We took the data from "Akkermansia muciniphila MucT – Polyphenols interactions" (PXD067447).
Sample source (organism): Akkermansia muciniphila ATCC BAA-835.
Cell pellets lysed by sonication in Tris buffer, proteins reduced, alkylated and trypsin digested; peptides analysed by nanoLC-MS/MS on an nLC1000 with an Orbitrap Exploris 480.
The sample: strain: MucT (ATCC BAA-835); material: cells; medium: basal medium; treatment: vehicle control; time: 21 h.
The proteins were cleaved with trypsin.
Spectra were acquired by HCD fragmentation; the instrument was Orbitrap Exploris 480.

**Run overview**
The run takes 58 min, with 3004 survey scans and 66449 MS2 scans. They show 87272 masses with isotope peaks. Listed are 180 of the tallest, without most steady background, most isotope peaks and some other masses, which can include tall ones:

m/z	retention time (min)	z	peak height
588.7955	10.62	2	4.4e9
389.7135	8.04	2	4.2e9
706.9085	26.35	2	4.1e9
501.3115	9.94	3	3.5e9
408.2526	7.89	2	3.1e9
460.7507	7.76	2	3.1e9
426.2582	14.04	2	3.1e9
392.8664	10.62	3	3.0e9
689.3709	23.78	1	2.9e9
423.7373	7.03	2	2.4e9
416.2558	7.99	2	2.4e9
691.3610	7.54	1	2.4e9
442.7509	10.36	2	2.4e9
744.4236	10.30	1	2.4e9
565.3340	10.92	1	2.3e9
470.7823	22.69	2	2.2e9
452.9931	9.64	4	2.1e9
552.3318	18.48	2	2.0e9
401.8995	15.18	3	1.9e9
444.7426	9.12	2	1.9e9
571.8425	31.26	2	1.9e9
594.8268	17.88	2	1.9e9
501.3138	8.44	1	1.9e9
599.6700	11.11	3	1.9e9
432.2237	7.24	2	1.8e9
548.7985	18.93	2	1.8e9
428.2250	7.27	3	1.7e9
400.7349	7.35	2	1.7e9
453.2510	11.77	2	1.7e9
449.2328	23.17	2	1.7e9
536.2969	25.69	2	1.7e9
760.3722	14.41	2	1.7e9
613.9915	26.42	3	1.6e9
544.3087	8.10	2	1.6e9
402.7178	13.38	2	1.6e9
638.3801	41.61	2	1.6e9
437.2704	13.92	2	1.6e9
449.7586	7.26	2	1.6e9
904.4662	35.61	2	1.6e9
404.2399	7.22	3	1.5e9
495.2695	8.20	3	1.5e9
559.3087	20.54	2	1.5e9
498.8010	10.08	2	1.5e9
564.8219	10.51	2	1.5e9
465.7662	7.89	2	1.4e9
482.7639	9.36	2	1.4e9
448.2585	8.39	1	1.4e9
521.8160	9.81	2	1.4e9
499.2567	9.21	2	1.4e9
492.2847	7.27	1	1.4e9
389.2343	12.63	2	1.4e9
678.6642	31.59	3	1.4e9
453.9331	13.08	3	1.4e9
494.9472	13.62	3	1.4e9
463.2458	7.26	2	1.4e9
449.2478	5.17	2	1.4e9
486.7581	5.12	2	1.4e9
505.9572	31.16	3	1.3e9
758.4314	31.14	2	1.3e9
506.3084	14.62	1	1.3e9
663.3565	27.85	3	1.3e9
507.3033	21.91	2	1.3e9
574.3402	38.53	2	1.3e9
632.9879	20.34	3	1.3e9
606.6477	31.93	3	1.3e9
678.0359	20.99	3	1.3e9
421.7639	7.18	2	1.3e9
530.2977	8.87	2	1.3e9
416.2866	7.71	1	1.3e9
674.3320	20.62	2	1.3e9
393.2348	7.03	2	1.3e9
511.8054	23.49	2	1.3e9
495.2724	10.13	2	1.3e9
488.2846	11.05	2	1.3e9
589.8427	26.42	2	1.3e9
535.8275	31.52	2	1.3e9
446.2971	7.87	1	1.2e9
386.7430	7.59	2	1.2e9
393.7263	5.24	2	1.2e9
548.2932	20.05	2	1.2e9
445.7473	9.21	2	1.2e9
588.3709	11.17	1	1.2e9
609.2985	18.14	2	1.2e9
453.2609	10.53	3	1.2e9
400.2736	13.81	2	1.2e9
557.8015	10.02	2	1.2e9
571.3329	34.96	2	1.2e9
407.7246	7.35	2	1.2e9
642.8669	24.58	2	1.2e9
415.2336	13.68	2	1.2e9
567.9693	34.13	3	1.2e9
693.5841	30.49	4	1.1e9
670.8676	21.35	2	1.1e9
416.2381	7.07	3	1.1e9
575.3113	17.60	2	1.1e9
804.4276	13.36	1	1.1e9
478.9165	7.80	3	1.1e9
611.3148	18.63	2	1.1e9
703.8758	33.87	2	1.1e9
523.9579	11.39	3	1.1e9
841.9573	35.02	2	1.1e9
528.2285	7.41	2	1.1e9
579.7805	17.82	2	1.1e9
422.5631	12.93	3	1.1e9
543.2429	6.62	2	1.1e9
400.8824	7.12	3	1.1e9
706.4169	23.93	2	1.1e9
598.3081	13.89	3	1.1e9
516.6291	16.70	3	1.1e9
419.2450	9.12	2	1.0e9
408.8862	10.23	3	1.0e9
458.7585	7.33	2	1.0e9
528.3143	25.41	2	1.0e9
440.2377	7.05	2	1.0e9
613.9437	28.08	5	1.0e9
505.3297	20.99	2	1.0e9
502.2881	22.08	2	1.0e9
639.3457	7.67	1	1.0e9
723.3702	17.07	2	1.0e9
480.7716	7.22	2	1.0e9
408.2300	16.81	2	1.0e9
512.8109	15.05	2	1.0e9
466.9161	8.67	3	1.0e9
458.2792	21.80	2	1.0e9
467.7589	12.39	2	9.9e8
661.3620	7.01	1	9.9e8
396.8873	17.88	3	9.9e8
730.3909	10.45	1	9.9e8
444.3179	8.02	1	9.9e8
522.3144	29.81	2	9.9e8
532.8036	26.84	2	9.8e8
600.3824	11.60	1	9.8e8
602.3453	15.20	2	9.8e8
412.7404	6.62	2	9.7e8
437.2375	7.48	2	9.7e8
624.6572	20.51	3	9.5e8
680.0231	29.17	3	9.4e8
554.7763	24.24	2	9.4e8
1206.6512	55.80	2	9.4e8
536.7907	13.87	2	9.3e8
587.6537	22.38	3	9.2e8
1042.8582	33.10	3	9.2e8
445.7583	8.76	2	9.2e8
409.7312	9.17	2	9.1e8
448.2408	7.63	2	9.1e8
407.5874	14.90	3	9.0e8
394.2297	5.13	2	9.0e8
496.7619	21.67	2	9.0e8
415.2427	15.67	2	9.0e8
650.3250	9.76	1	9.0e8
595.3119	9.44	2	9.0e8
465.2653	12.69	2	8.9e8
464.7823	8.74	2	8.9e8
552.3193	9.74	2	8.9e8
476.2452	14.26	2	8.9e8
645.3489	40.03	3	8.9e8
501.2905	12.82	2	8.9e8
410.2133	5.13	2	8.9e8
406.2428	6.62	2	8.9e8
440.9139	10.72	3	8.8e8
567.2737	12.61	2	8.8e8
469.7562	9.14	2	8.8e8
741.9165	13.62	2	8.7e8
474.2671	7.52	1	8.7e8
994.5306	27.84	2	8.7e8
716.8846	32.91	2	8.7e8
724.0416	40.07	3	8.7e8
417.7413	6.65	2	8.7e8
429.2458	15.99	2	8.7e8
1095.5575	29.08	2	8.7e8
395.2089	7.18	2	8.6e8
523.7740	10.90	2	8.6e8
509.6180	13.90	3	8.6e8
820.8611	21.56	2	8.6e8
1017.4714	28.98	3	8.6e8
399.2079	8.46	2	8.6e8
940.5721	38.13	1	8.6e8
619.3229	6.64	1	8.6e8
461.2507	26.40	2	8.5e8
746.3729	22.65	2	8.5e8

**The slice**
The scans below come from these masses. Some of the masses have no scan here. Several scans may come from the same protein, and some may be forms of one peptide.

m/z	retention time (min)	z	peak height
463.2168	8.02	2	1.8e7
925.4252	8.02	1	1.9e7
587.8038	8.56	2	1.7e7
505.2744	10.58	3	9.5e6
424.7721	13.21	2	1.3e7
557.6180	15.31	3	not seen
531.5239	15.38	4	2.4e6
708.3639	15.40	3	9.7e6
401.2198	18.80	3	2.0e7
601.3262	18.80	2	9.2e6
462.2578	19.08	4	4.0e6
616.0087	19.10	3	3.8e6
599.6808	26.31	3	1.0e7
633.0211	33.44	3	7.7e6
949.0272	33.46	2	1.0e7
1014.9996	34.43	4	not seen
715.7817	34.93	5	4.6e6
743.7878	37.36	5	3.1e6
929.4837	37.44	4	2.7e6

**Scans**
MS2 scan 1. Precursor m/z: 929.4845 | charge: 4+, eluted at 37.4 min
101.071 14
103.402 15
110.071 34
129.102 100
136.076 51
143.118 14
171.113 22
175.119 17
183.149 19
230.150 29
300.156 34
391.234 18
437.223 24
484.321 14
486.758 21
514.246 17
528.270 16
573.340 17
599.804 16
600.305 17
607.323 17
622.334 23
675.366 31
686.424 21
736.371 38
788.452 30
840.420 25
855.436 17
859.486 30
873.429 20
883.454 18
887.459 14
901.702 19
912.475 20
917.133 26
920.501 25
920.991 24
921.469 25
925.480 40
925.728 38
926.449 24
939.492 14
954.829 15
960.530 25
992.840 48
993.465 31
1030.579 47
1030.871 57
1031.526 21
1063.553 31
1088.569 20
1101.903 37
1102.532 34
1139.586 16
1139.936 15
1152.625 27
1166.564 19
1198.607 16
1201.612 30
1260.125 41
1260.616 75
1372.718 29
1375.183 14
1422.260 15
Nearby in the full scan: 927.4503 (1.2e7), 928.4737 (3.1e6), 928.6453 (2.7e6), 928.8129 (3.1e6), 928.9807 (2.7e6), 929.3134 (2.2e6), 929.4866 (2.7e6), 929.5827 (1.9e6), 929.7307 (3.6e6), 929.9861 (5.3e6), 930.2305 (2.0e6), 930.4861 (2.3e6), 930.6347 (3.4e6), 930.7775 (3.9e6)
Proposed peptide: IGELDVLNITKPELWHERMEIPEVHNGYINR
Estimated probability: 0.90
From: Extracellular solute-binding protein family 5 (Amuc_1853, B2UN56)
Fragment matches: 175.12: y1; 622.33: y5; 736.37: y6; 873.43: y7; 437.22: y7++; 486.76: y8++; 1198.61: y10; 599.80: y10++; 1260.13: y20++; 840.42: y20+++; 171.11: b2; 300.16: b3; 528.27: b5; 855.44: y14-H2O++; 920.99: b16-H2O++; 143.12: a2; 110.07: imm. H; 136.08: imm. Y; 600.31: y10++ isotope; 1260.62: y20++ isotope

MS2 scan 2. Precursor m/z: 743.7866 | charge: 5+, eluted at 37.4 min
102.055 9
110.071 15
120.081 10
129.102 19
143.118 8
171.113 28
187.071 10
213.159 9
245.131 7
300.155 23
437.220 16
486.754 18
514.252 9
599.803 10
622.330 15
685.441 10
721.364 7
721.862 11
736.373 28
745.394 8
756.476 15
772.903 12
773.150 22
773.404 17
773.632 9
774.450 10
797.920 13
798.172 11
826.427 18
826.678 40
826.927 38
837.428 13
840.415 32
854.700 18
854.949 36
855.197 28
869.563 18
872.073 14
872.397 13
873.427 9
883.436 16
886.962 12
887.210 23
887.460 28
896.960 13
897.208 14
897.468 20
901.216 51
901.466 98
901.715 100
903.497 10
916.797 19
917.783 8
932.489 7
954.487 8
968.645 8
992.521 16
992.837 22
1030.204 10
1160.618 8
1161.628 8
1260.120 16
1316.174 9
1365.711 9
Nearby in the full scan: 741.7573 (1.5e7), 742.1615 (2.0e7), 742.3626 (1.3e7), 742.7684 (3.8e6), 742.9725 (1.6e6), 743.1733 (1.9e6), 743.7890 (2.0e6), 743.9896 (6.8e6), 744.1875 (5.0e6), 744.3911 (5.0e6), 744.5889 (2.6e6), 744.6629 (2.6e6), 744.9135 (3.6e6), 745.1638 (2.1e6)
Same neutral mass as scan 1, in a different charge state and at about the same time. The peaks in common include that scan's y5, y6, y7, y7++, y8++, y10++, y20++ and y20+++.
Proposed peptide: IGELDVLNITKPELWHERMEIPEVHNGYINR
Estimated probability: 0.90
From: Extracellular solute-binding protein family 5 (Amuc_1853, B2UN56)
Fragment matches: 622.33: y5; 736.37: y6; 873.43: y7; 437.22: y7++; 486.75: y8++; 599.80: y10++; 1260.12: y20++; 840.42: y20+++; 916.80: y22+++; 954.49: y23+++; 1030.20: y25+++; 171.11: b2; 300.16: b3; 837.43: b8-NH3; 143.12: a2; 102.06: imm. E; 110.07: imm. H

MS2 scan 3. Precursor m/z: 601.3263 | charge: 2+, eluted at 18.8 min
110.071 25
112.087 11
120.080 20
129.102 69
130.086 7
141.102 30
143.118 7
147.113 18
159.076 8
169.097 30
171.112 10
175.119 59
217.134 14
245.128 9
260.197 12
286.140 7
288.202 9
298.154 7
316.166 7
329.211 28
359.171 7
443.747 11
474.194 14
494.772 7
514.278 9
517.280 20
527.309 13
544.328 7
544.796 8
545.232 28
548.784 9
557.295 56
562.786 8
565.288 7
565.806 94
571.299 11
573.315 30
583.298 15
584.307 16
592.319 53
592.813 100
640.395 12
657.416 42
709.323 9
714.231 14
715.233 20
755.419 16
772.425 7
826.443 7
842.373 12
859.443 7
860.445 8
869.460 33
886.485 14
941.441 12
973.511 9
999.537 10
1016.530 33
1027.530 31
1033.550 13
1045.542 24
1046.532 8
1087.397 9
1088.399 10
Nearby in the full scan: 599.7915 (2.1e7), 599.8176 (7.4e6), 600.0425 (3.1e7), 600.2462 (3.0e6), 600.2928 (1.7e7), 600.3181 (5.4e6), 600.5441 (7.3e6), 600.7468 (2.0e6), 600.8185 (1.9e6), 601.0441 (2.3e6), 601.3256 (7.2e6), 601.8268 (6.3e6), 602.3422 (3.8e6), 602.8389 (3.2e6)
Proposed peptide: APFNDLNVRR
Estimated probability: 0.99
From: Extracellular solute-binding protein family 5 (Amuc_1853, B2UN56)
Fragment matches: 175.12: y1; 544.33: y4; 657.42: y5; 329.21: y5++; 886.49: y7; 443.75: y7++; 1033.55: y8; 517.28: y8++; 565.81: y9++; 169.10: b2; 316.17: b3; 545.23: b5; 1027.53: b9; 527.31: y4-NH3; 640.40: y5-NH3; 755.42: y6-NH3; 869.46: y7-NH3; 1016.53: y8-NH3; 557.30: y9-NH3++; 298.15: b3-H2O; 141.10: a2; 999.54: a9; 592.32: precursor-H2O++; 592.81: precursor-NH3++; 217.13: PF-CO internal; 245.13: PF internal; 359.17: PFN internal; 112.09: imm. R-NH3; 120.08: imm. F

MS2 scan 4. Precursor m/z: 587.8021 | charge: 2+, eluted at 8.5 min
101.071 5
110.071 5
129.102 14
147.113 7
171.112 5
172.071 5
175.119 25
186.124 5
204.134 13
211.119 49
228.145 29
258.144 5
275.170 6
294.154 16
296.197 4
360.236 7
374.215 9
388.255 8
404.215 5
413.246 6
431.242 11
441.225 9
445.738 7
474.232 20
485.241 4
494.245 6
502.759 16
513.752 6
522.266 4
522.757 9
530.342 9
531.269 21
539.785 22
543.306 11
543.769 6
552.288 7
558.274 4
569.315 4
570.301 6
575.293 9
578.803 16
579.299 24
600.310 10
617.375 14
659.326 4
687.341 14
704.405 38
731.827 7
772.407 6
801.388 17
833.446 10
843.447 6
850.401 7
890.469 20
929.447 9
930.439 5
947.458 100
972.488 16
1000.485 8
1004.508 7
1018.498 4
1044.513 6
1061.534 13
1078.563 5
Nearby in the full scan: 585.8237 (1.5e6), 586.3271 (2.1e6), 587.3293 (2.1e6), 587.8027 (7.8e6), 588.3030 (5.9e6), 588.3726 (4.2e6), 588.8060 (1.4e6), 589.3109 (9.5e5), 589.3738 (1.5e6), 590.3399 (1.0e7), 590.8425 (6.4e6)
Proposed peptide: ARPYSPEQAR
Estimated probability: 0.99
From: Extracellular solute-binding protein family 5 (Amuc_1853, B2UN56)
Fragment matches: 175.12: y1; 374.22: y3; 600.31: y5; 687.34: y6; 850.40: y7; 947.46: y8; 474.23: y8++; 552.29: y9++; 228.15: b2; 575.29: b5; 801.39: b7; 929.45: b8; 1000.49: b9; 930.44: y8-NH3; 543.77: y9-NH3++; 211.12: b2-NH3; 972.49: a9; 101.07: imm. Q

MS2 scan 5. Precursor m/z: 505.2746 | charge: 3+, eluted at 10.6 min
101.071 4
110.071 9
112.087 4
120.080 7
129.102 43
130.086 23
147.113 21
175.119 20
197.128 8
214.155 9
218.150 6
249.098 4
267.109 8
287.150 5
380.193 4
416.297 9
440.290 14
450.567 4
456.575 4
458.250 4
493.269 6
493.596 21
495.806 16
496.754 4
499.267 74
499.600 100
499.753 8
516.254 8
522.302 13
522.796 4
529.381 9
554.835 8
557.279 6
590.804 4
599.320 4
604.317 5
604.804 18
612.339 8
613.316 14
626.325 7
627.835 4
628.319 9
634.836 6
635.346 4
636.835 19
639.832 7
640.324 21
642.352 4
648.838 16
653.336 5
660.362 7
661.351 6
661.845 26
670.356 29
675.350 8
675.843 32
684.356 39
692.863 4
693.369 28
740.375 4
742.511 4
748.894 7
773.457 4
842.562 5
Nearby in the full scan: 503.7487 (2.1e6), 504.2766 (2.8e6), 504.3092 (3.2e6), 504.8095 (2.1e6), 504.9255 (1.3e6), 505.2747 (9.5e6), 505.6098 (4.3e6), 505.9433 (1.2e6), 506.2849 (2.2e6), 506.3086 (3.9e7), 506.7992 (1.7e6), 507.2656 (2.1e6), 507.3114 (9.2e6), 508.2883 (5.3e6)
Proposed peptide: QINDRLAREEAAK
Estimated probability: 0.99
From: Extracellular solute-binding protein family 5 (Amuc_1853, B2UN56)
Fragment matches: 147.11: y1; 218.15: y2; 522.30: y9++; 636.84: y11++; 693.37: y12++; 613.32: b10++; 648.84: b11++; 684.36: b12++; 129.10: y1-H2O; 130.09: y1-NH3; 627.84: y11-H2O++; 628.32: y11-NH3++; 604.32: b10-H2O++; 604.80: b10-NH3++; 639.83: b11-H2O++; 640.32: b11-NH3++; 675.35: b12-H2O++; 675.84: b12-NH3++; 101.07: a1; 214.16: a2; 499.27: precursor-H2O+++; 499.60: precursor-NH3+++; 112.09: imm. R-NH3

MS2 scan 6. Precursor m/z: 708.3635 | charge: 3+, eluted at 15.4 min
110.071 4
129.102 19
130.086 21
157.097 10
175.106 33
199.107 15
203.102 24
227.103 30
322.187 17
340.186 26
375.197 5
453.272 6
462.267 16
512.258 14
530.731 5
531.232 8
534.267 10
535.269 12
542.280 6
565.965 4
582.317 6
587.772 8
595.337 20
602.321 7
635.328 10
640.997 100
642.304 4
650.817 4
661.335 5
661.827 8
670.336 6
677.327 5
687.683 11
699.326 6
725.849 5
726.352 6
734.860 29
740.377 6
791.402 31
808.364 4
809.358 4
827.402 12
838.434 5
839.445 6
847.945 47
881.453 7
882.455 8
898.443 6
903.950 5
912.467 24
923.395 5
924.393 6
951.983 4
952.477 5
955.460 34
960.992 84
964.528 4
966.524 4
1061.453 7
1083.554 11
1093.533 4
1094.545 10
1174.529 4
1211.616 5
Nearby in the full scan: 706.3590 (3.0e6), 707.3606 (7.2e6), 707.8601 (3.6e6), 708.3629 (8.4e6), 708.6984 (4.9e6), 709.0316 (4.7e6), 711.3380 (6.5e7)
Proposed peptide: TTPELIEQQKGASVEHAER
Estimated probability: 0.99
From: NAD(P)H dehydrogenase (Quinone) (Amuc_1809, B2UN16)
Fragment matches: 375.20: y3; 512.26: y4; 827.40: y7; 898.44: y8; 955.46: y9; 1083.55: y10; 1211.62: y11; 670.34: y12++; 734.86: y13++; 791.40: y14++; 847.95: y15++; 960.99: y17++; 641.00: y17+++; 203.10: b2; 542.28: b5; 912.47: b8; 661.34: y12-H2O++; 661.83: y12-NH3++; 725.85: y13-H2O++; 726.35: y13-NH3++; 903.95: y16-NH3++; 951.98: y17-H2O++; 952.48: y17-NH3++; 175.11: a2; 199.11: TP internal; 227.10: PE internal; 340.19: PEL internal; 453.27: PELI internal; 582.32: PELIE internal; 110.07: imm. H

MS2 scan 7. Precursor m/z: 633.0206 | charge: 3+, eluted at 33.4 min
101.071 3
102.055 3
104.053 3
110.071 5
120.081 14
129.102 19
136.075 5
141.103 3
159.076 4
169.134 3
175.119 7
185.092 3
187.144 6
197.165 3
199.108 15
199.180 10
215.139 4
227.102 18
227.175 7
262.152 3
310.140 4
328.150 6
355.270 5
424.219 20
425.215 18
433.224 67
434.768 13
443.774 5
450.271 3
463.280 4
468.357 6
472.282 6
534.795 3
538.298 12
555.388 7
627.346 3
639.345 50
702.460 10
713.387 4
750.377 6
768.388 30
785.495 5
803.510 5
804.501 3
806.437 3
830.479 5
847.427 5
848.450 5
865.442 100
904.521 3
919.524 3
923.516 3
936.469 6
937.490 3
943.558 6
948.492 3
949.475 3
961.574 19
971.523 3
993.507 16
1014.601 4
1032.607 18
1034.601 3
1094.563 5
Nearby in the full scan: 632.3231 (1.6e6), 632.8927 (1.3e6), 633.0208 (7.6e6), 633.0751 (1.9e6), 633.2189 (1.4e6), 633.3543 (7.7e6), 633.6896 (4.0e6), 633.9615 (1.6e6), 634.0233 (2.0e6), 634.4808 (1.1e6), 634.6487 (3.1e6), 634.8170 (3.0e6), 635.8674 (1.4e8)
Proposed peptide: KLILSFTTGAPETLYSR
Estimated probability: 0.99
From: NAD(P)H dehydrogenase (Quinone) (Amuc_1809, B2UN16)
Fragment matches: 175.12: y1; 262.15: y2; 425.22: y3; 538.30: y4; 639.35: y5; 768.39: y6; 865.44: y7; 433.22: y7++; 936.47: y8; 993.51: y9; 1094.56: y10; 355.27: b3; 468.36: b4; 555.39: b5; 702.46: b6; 803.51: b7; 961.57: b9; 1032.61: b10; 750.38: y6-H2O; 847.43: y7-H2O; 424.22: y7-H2O++; 169.13: b3-H2O++; 785.50: b7-H2O; 443.77: b8-H2O++; 943.56: b9-H2O; 472.28: b9-H2O++; 1014.60: b10-H2O; 627.35: precursor-NH3+++; 159.08: TG internal; 187.14: TL-CO internal; 199.11: PE-CO internal; 199.18: LI-CO internal; 215.14: TL internal; 227.10: PE internal; 227.18: LI internal; 310.14: PET-H2O internal; 328.15: PET internal; 102.06: imm. E; 120.08: imm. F; 136.08: imm. Y

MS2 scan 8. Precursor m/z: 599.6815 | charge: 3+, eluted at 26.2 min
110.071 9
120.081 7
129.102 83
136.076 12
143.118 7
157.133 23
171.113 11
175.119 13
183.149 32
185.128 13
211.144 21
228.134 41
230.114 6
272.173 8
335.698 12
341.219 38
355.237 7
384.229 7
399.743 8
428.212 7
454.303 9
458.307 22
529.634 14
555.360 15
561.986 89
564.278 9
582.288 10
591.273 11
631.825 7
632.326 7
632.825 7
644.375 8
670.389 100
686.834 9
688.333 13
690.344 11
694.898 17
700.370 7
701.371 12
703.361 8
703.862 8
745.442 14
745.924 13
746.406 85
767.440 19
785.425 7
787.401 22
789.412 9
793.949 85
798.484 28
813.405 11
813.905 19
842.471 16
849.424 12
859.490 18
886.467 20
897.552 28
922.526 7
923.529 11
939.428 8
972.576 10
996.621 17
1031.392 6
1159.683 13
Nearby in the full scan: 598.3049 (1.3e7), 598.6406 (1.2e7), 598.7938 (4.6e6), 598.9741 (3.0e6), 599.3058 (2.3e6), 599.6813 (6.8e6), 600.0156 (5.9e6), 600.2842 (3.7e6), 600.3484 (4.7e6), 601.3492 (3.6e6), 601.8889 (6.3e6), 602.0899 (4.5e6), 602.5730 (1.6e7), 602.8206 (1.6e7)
Proposed peptide: IPPTTGAYVVKPDGIIR
Estimated probability: 0.99
From: Extracellular solute-binding protein family 5 (Amuc_1853, B2UN56)
Fragment matches: 175.12: y1; 458.31: y4; 670.39: y6; 335.70: y6++; 798.48: y7; 399.74: y7++; 897.55: y8; 996.62: y9; 1159.68: y10; 644.38: y12++; 694.90: y13++; 793.95: y15++; 529.63: y15+++; 842.47: y16++; 561.99: y16+++; 211.14: b2; 183.15: a2; 143.12: GI-CO internal; 171.11: GI internal; 230.11: TGA internal; 428.21: PTTGA internal; 591.27: PTTGAY internal; 136.08: imm. Y

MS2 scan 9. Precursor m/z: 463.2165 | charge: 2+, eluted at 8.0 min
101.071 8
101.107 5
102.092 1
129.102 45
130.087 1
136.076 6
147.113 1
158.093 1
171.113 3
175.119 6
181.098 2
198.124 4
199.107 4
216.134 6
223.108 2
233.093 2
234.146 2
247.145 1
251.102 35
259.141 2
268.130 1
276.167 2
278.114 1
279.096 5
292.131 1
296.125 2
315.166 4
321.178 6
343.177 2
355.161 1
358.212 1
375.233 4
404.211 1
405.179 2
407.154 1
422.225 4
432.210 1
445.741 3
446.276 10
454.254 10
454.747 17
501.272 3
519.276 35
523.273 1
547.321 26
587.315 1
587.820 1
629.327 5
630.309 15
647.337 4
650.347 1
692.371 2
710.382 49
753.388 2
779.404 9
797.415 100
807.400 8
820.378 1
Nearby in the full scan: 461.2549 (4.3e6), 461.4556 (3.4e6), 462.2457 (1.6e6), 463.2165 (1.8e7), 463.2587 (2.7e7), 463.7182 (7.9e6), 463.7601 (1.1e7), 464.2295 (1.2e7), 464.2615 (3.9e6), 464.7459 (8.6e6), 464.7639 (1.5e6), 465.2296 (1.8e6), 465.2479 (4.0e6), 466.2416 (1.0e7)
Proposed peptide: DYQPTSSK
Estimated probability: 0.99
From: Lipoprotein (Amuc_0588, B2UPE8)
Fragment matches: 147.11: y1; 234.15: y2; 321.18: y3; 422.23: y4; 519.28: y5; 647.34: y6; 279.10: b2; 407.15: b3; 129.10: y1-H2O; 130.09: y1-NH3; 216.13: y2-H2O; 404.21: y4-H2O; 501.27: y5-H2O; 629.33: y6-H2O; 630.31: y6-NH3; 315.17: y6-H2O++; 251.10: a2; 101.07: imm. Q; 101.11: imm. K; 136.08: imm. Y
Likely interfering peptide: KSYTAVTR/2 at m/z 463.26, with 175.12: y1; 276.17: y2; 375.23: y3; 446.28: y4; 547.32: y5; 650.35: b6; 710.38: y6; 797.42: y7

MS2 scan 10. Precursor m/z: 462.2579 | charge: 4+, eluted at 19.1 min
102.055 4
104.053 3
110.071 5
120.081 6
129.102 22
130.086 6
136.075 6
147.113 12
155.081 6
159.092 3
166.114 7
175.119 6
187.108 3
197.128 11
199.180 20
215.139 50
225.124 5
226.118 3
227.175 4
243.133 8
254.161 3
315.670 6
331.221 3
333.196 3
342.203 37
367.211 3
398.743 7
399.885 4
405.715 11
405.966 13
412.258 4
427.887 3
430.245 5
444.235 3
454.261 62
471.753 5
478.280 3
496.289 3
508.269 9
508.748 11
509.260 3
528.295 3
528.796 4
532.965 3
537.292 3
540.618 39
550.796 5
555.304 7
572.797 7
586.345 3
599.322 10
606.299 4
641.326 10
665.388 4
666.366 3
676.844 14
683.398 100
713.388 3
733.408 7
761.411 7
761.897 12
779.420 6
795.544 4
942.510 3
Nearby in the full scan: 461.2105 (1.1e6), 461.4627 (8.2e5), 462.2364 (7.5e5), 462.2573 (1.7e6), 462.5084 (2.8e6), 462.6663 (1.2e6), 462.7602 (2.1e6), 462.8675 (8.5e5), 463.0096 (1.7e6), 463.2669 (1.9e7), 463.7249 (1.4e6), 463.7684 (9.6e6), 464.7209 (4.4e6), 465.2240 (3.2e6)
Proposed peptide: IIPGIAHKWAESPDRR
Estimated probability: 0.99
From: Extracellular solute-binding protein family 5 (Amuc_1853, B2UN56)
Fragment matches: 175.12: y1; 331.22: y2; 166.11: y2++; 315.67: y5++; 508.75: y8++; 572.80: y9++; 641.33: y10++; 427.89: y10+++; 676.84: y11++; 761.90: y13++; 508.27: y13+++; 540.62: y14+++; 405.72: y14++++; 227.18: b2; 199.18: a2; 102.06: imm. E; 110.07: imm. H; 159.09: imm. W; 405.97: y14++++ isotope

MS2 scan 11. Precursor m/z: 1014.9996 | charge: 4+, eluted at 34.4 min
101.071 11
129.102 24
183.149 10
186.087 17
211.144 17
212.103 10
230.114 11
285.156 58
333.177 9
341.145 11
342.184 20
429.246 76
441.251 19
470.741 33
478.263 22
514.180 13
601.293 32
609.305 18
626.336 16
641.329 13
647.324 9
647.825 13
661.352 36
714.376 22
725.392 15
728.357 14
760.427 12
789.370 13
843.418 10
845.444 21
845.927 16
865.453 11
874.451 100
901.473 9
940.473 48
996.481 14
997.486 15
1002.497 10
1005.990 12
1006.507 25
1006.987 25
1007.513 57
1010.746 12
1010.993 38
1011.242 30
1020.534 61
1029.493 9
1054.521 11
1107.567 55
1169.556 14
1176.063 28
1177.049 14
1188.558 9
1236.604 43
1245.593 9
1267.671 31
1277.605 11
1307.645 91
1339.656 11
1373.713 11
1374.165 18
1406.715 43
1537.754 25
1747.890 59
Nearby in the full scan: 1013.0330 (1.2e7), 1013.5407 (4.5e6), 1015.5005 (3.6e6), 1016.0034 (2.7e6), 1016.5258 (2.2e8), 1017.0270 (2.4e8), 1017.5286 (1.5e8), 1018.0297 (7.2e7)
Proposed peptide: QTEGDYIKFKTPADIPQNLKWEDGLDNPEIGDPNAK
Estimated probability: 0.90
From: a variant or close relative of Extracellular solute-binding protein family 5 (Amuc_1853, B2UN56)
Fragment matches: 429.25: y4; 601.29: y6; 714.38: y7; 843.42: y8; 940.47: y9; 470.74: y9++; 1054.52: y10; 1169.56: y11; 1339.66: y13; 1005.99: y18++; 230.11: b2; 129.10: y1-H2O; 997.49: y18-NH3++; 212.10: b2-H2O; 341.15: b3-H2O; 514.18: b5-NH3; 647.32: b11-H2O++; 647.83: b11-NH3++; 789.37: b14-NH3++; 845.93: b15-NH3++; 101.07: a1; 1010.75: precursor-NH3++++; 1010.99: precursor-NH3++++ isotope; 1011.24: precursor-NH3++++ 2nd isotope

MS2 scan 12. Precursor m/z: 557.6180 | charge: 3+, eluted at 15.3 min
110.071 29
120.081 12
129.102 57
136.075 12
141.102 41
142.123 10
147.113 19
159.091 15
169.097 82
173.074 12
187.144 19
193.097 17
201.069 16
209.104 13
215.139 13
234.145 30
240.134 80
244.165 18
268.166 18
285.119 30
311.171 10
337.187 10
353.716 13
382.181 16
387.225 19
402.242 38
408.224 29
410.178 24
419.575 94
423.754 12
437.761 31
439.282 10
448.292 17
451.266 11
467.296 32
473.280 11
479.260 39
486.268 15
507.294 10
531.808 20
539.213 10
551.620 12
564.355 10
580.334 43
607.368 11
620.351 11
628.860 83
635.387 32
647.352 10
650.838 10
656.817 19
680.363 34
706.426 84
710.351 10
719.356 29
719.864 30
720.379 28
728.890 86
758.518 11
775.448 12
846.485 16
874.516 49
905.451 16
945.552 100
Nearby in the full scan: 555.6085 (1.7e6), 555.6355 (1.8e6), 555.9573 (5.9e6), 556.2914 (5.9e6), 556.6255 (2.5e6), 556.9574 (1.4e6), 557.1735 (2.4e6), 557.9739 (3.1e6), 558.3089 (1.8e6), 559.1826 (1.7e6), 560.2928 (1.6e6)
Proposed peptide: ELRDKFFKEEDSK
Estimated probability: 0.60
Other possibilities: other [0.40]
From: Extracellular solute-binding protein family 5 (Amuc_1853, B2UN56), if the peptide is right
Fragment matches: 147.11: y1; 234.15: y2; 719.36: b11++; 129.10: y1-H2O; 710.35: b11-H2O++; 215.14: a2; 551.62: precursor-H2O+++; 120.08: imm. F; 719.86: b11++ isotope

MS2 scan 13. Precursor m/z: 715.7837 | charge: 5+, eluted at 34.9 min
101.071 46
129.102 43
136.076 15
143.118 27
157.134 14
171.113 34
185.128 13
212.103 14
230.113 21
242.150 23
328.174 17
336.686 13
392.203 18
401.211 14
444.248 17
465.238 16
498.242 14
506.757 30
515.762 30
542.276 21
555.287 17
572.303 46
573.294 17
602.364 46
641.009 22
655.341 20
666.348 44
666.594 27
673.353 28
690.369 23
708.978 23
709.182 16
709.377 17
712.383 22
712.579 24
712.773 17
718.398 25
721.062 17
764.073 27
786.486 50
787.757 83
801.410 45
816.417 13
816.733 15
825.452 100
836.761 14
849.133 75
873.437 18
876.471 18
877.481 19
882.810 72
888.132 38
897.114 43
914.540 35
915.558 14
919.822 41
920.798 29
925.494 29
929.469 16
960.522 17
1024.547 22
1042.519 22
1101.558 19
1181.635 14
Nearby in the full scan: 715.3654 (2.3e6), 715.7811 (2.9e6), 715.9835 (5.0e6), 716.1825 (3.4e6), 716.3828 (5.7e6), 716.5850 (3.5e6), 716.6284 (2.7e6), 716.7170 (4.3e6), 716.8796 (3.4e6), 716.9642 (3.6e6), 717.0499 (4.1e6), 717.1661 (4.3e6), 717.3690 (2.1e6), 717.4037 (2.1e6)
Proposed peptide: none found

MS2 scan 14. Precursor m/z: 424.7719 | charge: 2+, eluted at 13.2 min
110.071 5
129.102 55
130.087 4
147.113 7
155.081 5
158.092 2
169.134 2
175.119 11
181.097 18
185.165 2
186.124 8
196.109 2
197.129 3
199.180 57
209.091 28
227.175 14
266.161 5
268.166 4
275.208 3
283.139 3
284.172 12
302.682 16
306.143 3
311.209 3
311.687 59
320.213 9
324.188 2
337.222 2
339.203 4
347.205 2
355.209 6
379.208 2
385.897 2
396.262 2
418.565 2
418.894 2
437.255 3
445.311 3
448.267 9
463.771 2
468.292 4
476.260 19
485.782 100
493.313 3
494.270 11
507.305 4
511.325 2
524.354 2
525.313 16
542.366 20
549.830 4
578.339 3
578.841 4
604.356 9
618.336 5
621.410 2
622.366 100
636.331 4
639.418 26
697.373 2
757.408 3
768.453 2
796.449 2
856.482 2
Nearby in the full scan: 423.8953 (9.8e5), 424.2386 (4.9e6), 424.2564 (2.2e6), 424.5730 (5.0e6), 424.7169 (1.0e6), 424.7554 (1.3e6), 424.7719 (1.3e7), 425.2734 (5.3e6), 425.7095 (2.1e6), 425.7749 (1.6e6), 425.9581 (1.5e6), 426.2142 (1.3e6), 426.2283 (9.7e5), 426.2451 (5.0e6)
Proposed peptide: IIPGIAHK
Estimated probability: 0.99
From: Extracellular solute-binding protein family 5 (Amuc_1853, B2UN56)
Fragment matches: 147.11: y1; 284.17: y2; 355.21: y3; 468.29: y4; 525.31: y5; 622.37: y6; 311.69: y6++; 227.18: b2; 129.10: y1-H2O; 130.09: y1-NH3; 266.16: y2-H2O; 199.18: a2; 268.17: IPG internal; 339.20: PGIA internal; 379.21: GIAH internal; 476.26: PGIAH internal; 110.07: imm. H

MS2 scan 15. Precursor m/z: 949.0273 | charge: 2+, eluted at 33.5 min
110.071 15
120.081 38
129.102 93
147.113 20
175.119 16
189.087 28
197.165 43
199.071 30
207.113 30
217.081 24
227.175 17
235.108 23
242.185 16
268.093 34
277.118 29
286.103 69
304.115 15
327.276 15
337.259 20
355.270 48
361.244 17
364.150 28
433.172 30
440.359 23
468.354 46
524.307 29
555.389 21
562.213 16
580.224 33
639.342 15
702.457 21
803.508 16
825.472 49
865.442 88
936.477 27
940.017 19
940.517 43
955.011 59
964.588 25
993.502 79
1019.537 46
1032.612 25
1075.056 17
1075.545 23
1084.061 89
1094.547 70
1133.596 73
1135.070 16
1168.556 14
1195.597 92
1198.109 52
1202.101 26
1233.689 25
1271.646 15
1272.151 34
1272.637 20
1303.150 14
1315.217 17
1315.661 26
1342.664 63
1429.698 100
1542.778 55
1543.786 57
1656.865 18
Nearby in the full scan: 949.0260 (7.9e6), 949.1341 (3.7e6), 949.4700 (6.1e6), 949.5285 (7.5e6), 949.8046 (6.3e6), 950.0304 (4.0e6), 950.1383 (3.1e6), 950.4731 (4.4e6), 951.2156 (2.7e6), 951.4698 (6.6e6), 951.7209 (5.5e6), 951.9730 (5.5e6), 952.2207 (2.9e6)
The same neutral mass as scan 7, at another charge and at about the same time. Recurring here: that scan's b7, b10, y1, y5, y7, y8, y9 and y10.
Proposed peptide: KLILSFTTGAPETLYSR
Estimated probability: 0.99
From: NAD(P)H dehydrogenase (Quinone) (Amuc_1809, B2UN16)
Fragment matches: 175.12: y1; 639.34: y5; 865.44: y7; 936.48: y8; 993.50: y9; 1094.55: y10; 1195.60: y11; 1342.66: y12; 1429.70: y13; 1542.78: y14; 242.19: b2; 355.27: b3; 468.35: b4; 555.39: b5; 702.46: b6; 803.51: b7; 1032.61: b10; 337.26: b3-H2O; 327.28: a3; 440.36: a4; 940.02: precursor-H2O++; 940.52: precursor-NH3++; 207.11: SF-CO internal; 227.18: LI internal; 235.11: SF internal; 120.08: imm. F; 1543.79: y14 isotope
Likely interfering peptide: DTSFEVEEGSDFRIPGDAKQIYTLK/3 at m/z 949.14, with 147.11: y1; 217.08: b2; 304.12: b3; 361.24: y3; 524.31: y4; 580.22: b5; 964.59: y8; 1233.69: y11

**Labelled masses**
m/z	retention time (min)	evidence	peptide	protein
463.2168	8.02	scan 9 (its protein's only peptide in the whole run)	DYQPTSSK	Lipoprotein (B2UPE8) (rests on one peptide)
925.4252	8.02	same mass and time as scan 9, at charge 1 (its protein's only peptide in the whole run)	DYQPTSSK	Lipoprotein (B2UPE8) (rests on one peptide)
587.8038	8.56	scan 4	ARPYSPEQAR	Extracellular solute-binding protein family 5 (B2UN56)
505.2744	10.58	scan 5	QINDRLAREEAAK	Extracellular solute-binding protein family 5 (B2UN56)
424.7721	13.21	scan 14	IIPGIAHK	Extracellular solute-binding protein family 5 (B2UN56)
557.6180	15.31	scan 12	ELRDKFFKEEDSK (uncertain)	Extracellular solute-binding protein family 5 (B2UN56), if the peptide is right
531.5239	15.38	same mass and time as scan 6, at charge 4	TTPELIEQQKGASVEHAER	NAD(P)H dehydrogenase (Quinone) (B2UN16)
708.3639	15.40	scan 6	TTPELIEQQKGASVEHAER	NAD(P)H dehydrogenase (Quinone) (B2UN16)
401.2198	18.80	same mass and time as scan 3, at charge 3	APFNDLNVRR	Extracellular solute-binding protein family 5 (B2UN56)
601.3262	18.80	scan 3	APFNDLNVRR	Extracellular solute-binding protein family 5 (B2UN56)
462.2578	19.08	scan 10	IIPGIAHKWAESPDRR	Extracellular solute-binding protein family 5 (B2UN56)
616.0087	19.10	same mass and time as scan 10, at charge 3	IIPGIAHKWAESPDRR	Extracellular solute-binding protein family 5 (B2UN56)
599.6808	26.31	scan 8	IPPTTGAYVVKPDGIIR	Extracellular solute-binding protein family 5 (B2UN56)
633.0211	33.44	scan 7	KLILSFTTGAPETLYSR	NAD(P)H dehydrogenase (Quinone) (B2UN16)
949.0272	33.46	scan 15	KLILSFTTGAPETLYSR	NAD(P)H dehydrogenase (Quinone) (B2UN16)
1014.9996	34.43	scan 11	QTEGDYIKFKTPADIPQNLKWEDGLDNPEIGDPNAK	a variant or close relative of Extracellular solute-binding protein family 5 (B2UN56)
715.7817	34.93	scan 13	not assigned	-
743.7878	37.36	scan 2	IGELDVLNITKPELWHERMEIPEVHNGYINR	Extracellular solute-binding protein family 5 (B2UN56)
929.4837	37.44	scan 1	IGELDVLNITKPELWHERMEIPEVHNGYINR	Extracellular solute-binding protein family 5 (B2UN56)

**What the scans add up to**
- Scans 1, 2, 3, 4, 5, 8, 10, 11 and 14: 8 peptides of Extracellular solute-binding protein family 5 (Amuc_1853, B2UN56) or of its close relatives. Scan 12 may belong here too.
- Scans 6, 7 and 15: 2 peptides of NAD(P)H dehydrogenase (Quinone) (Amuc_1809, B2UN16). These scans cover residues 102-118 and 159-177 of its 185 residues.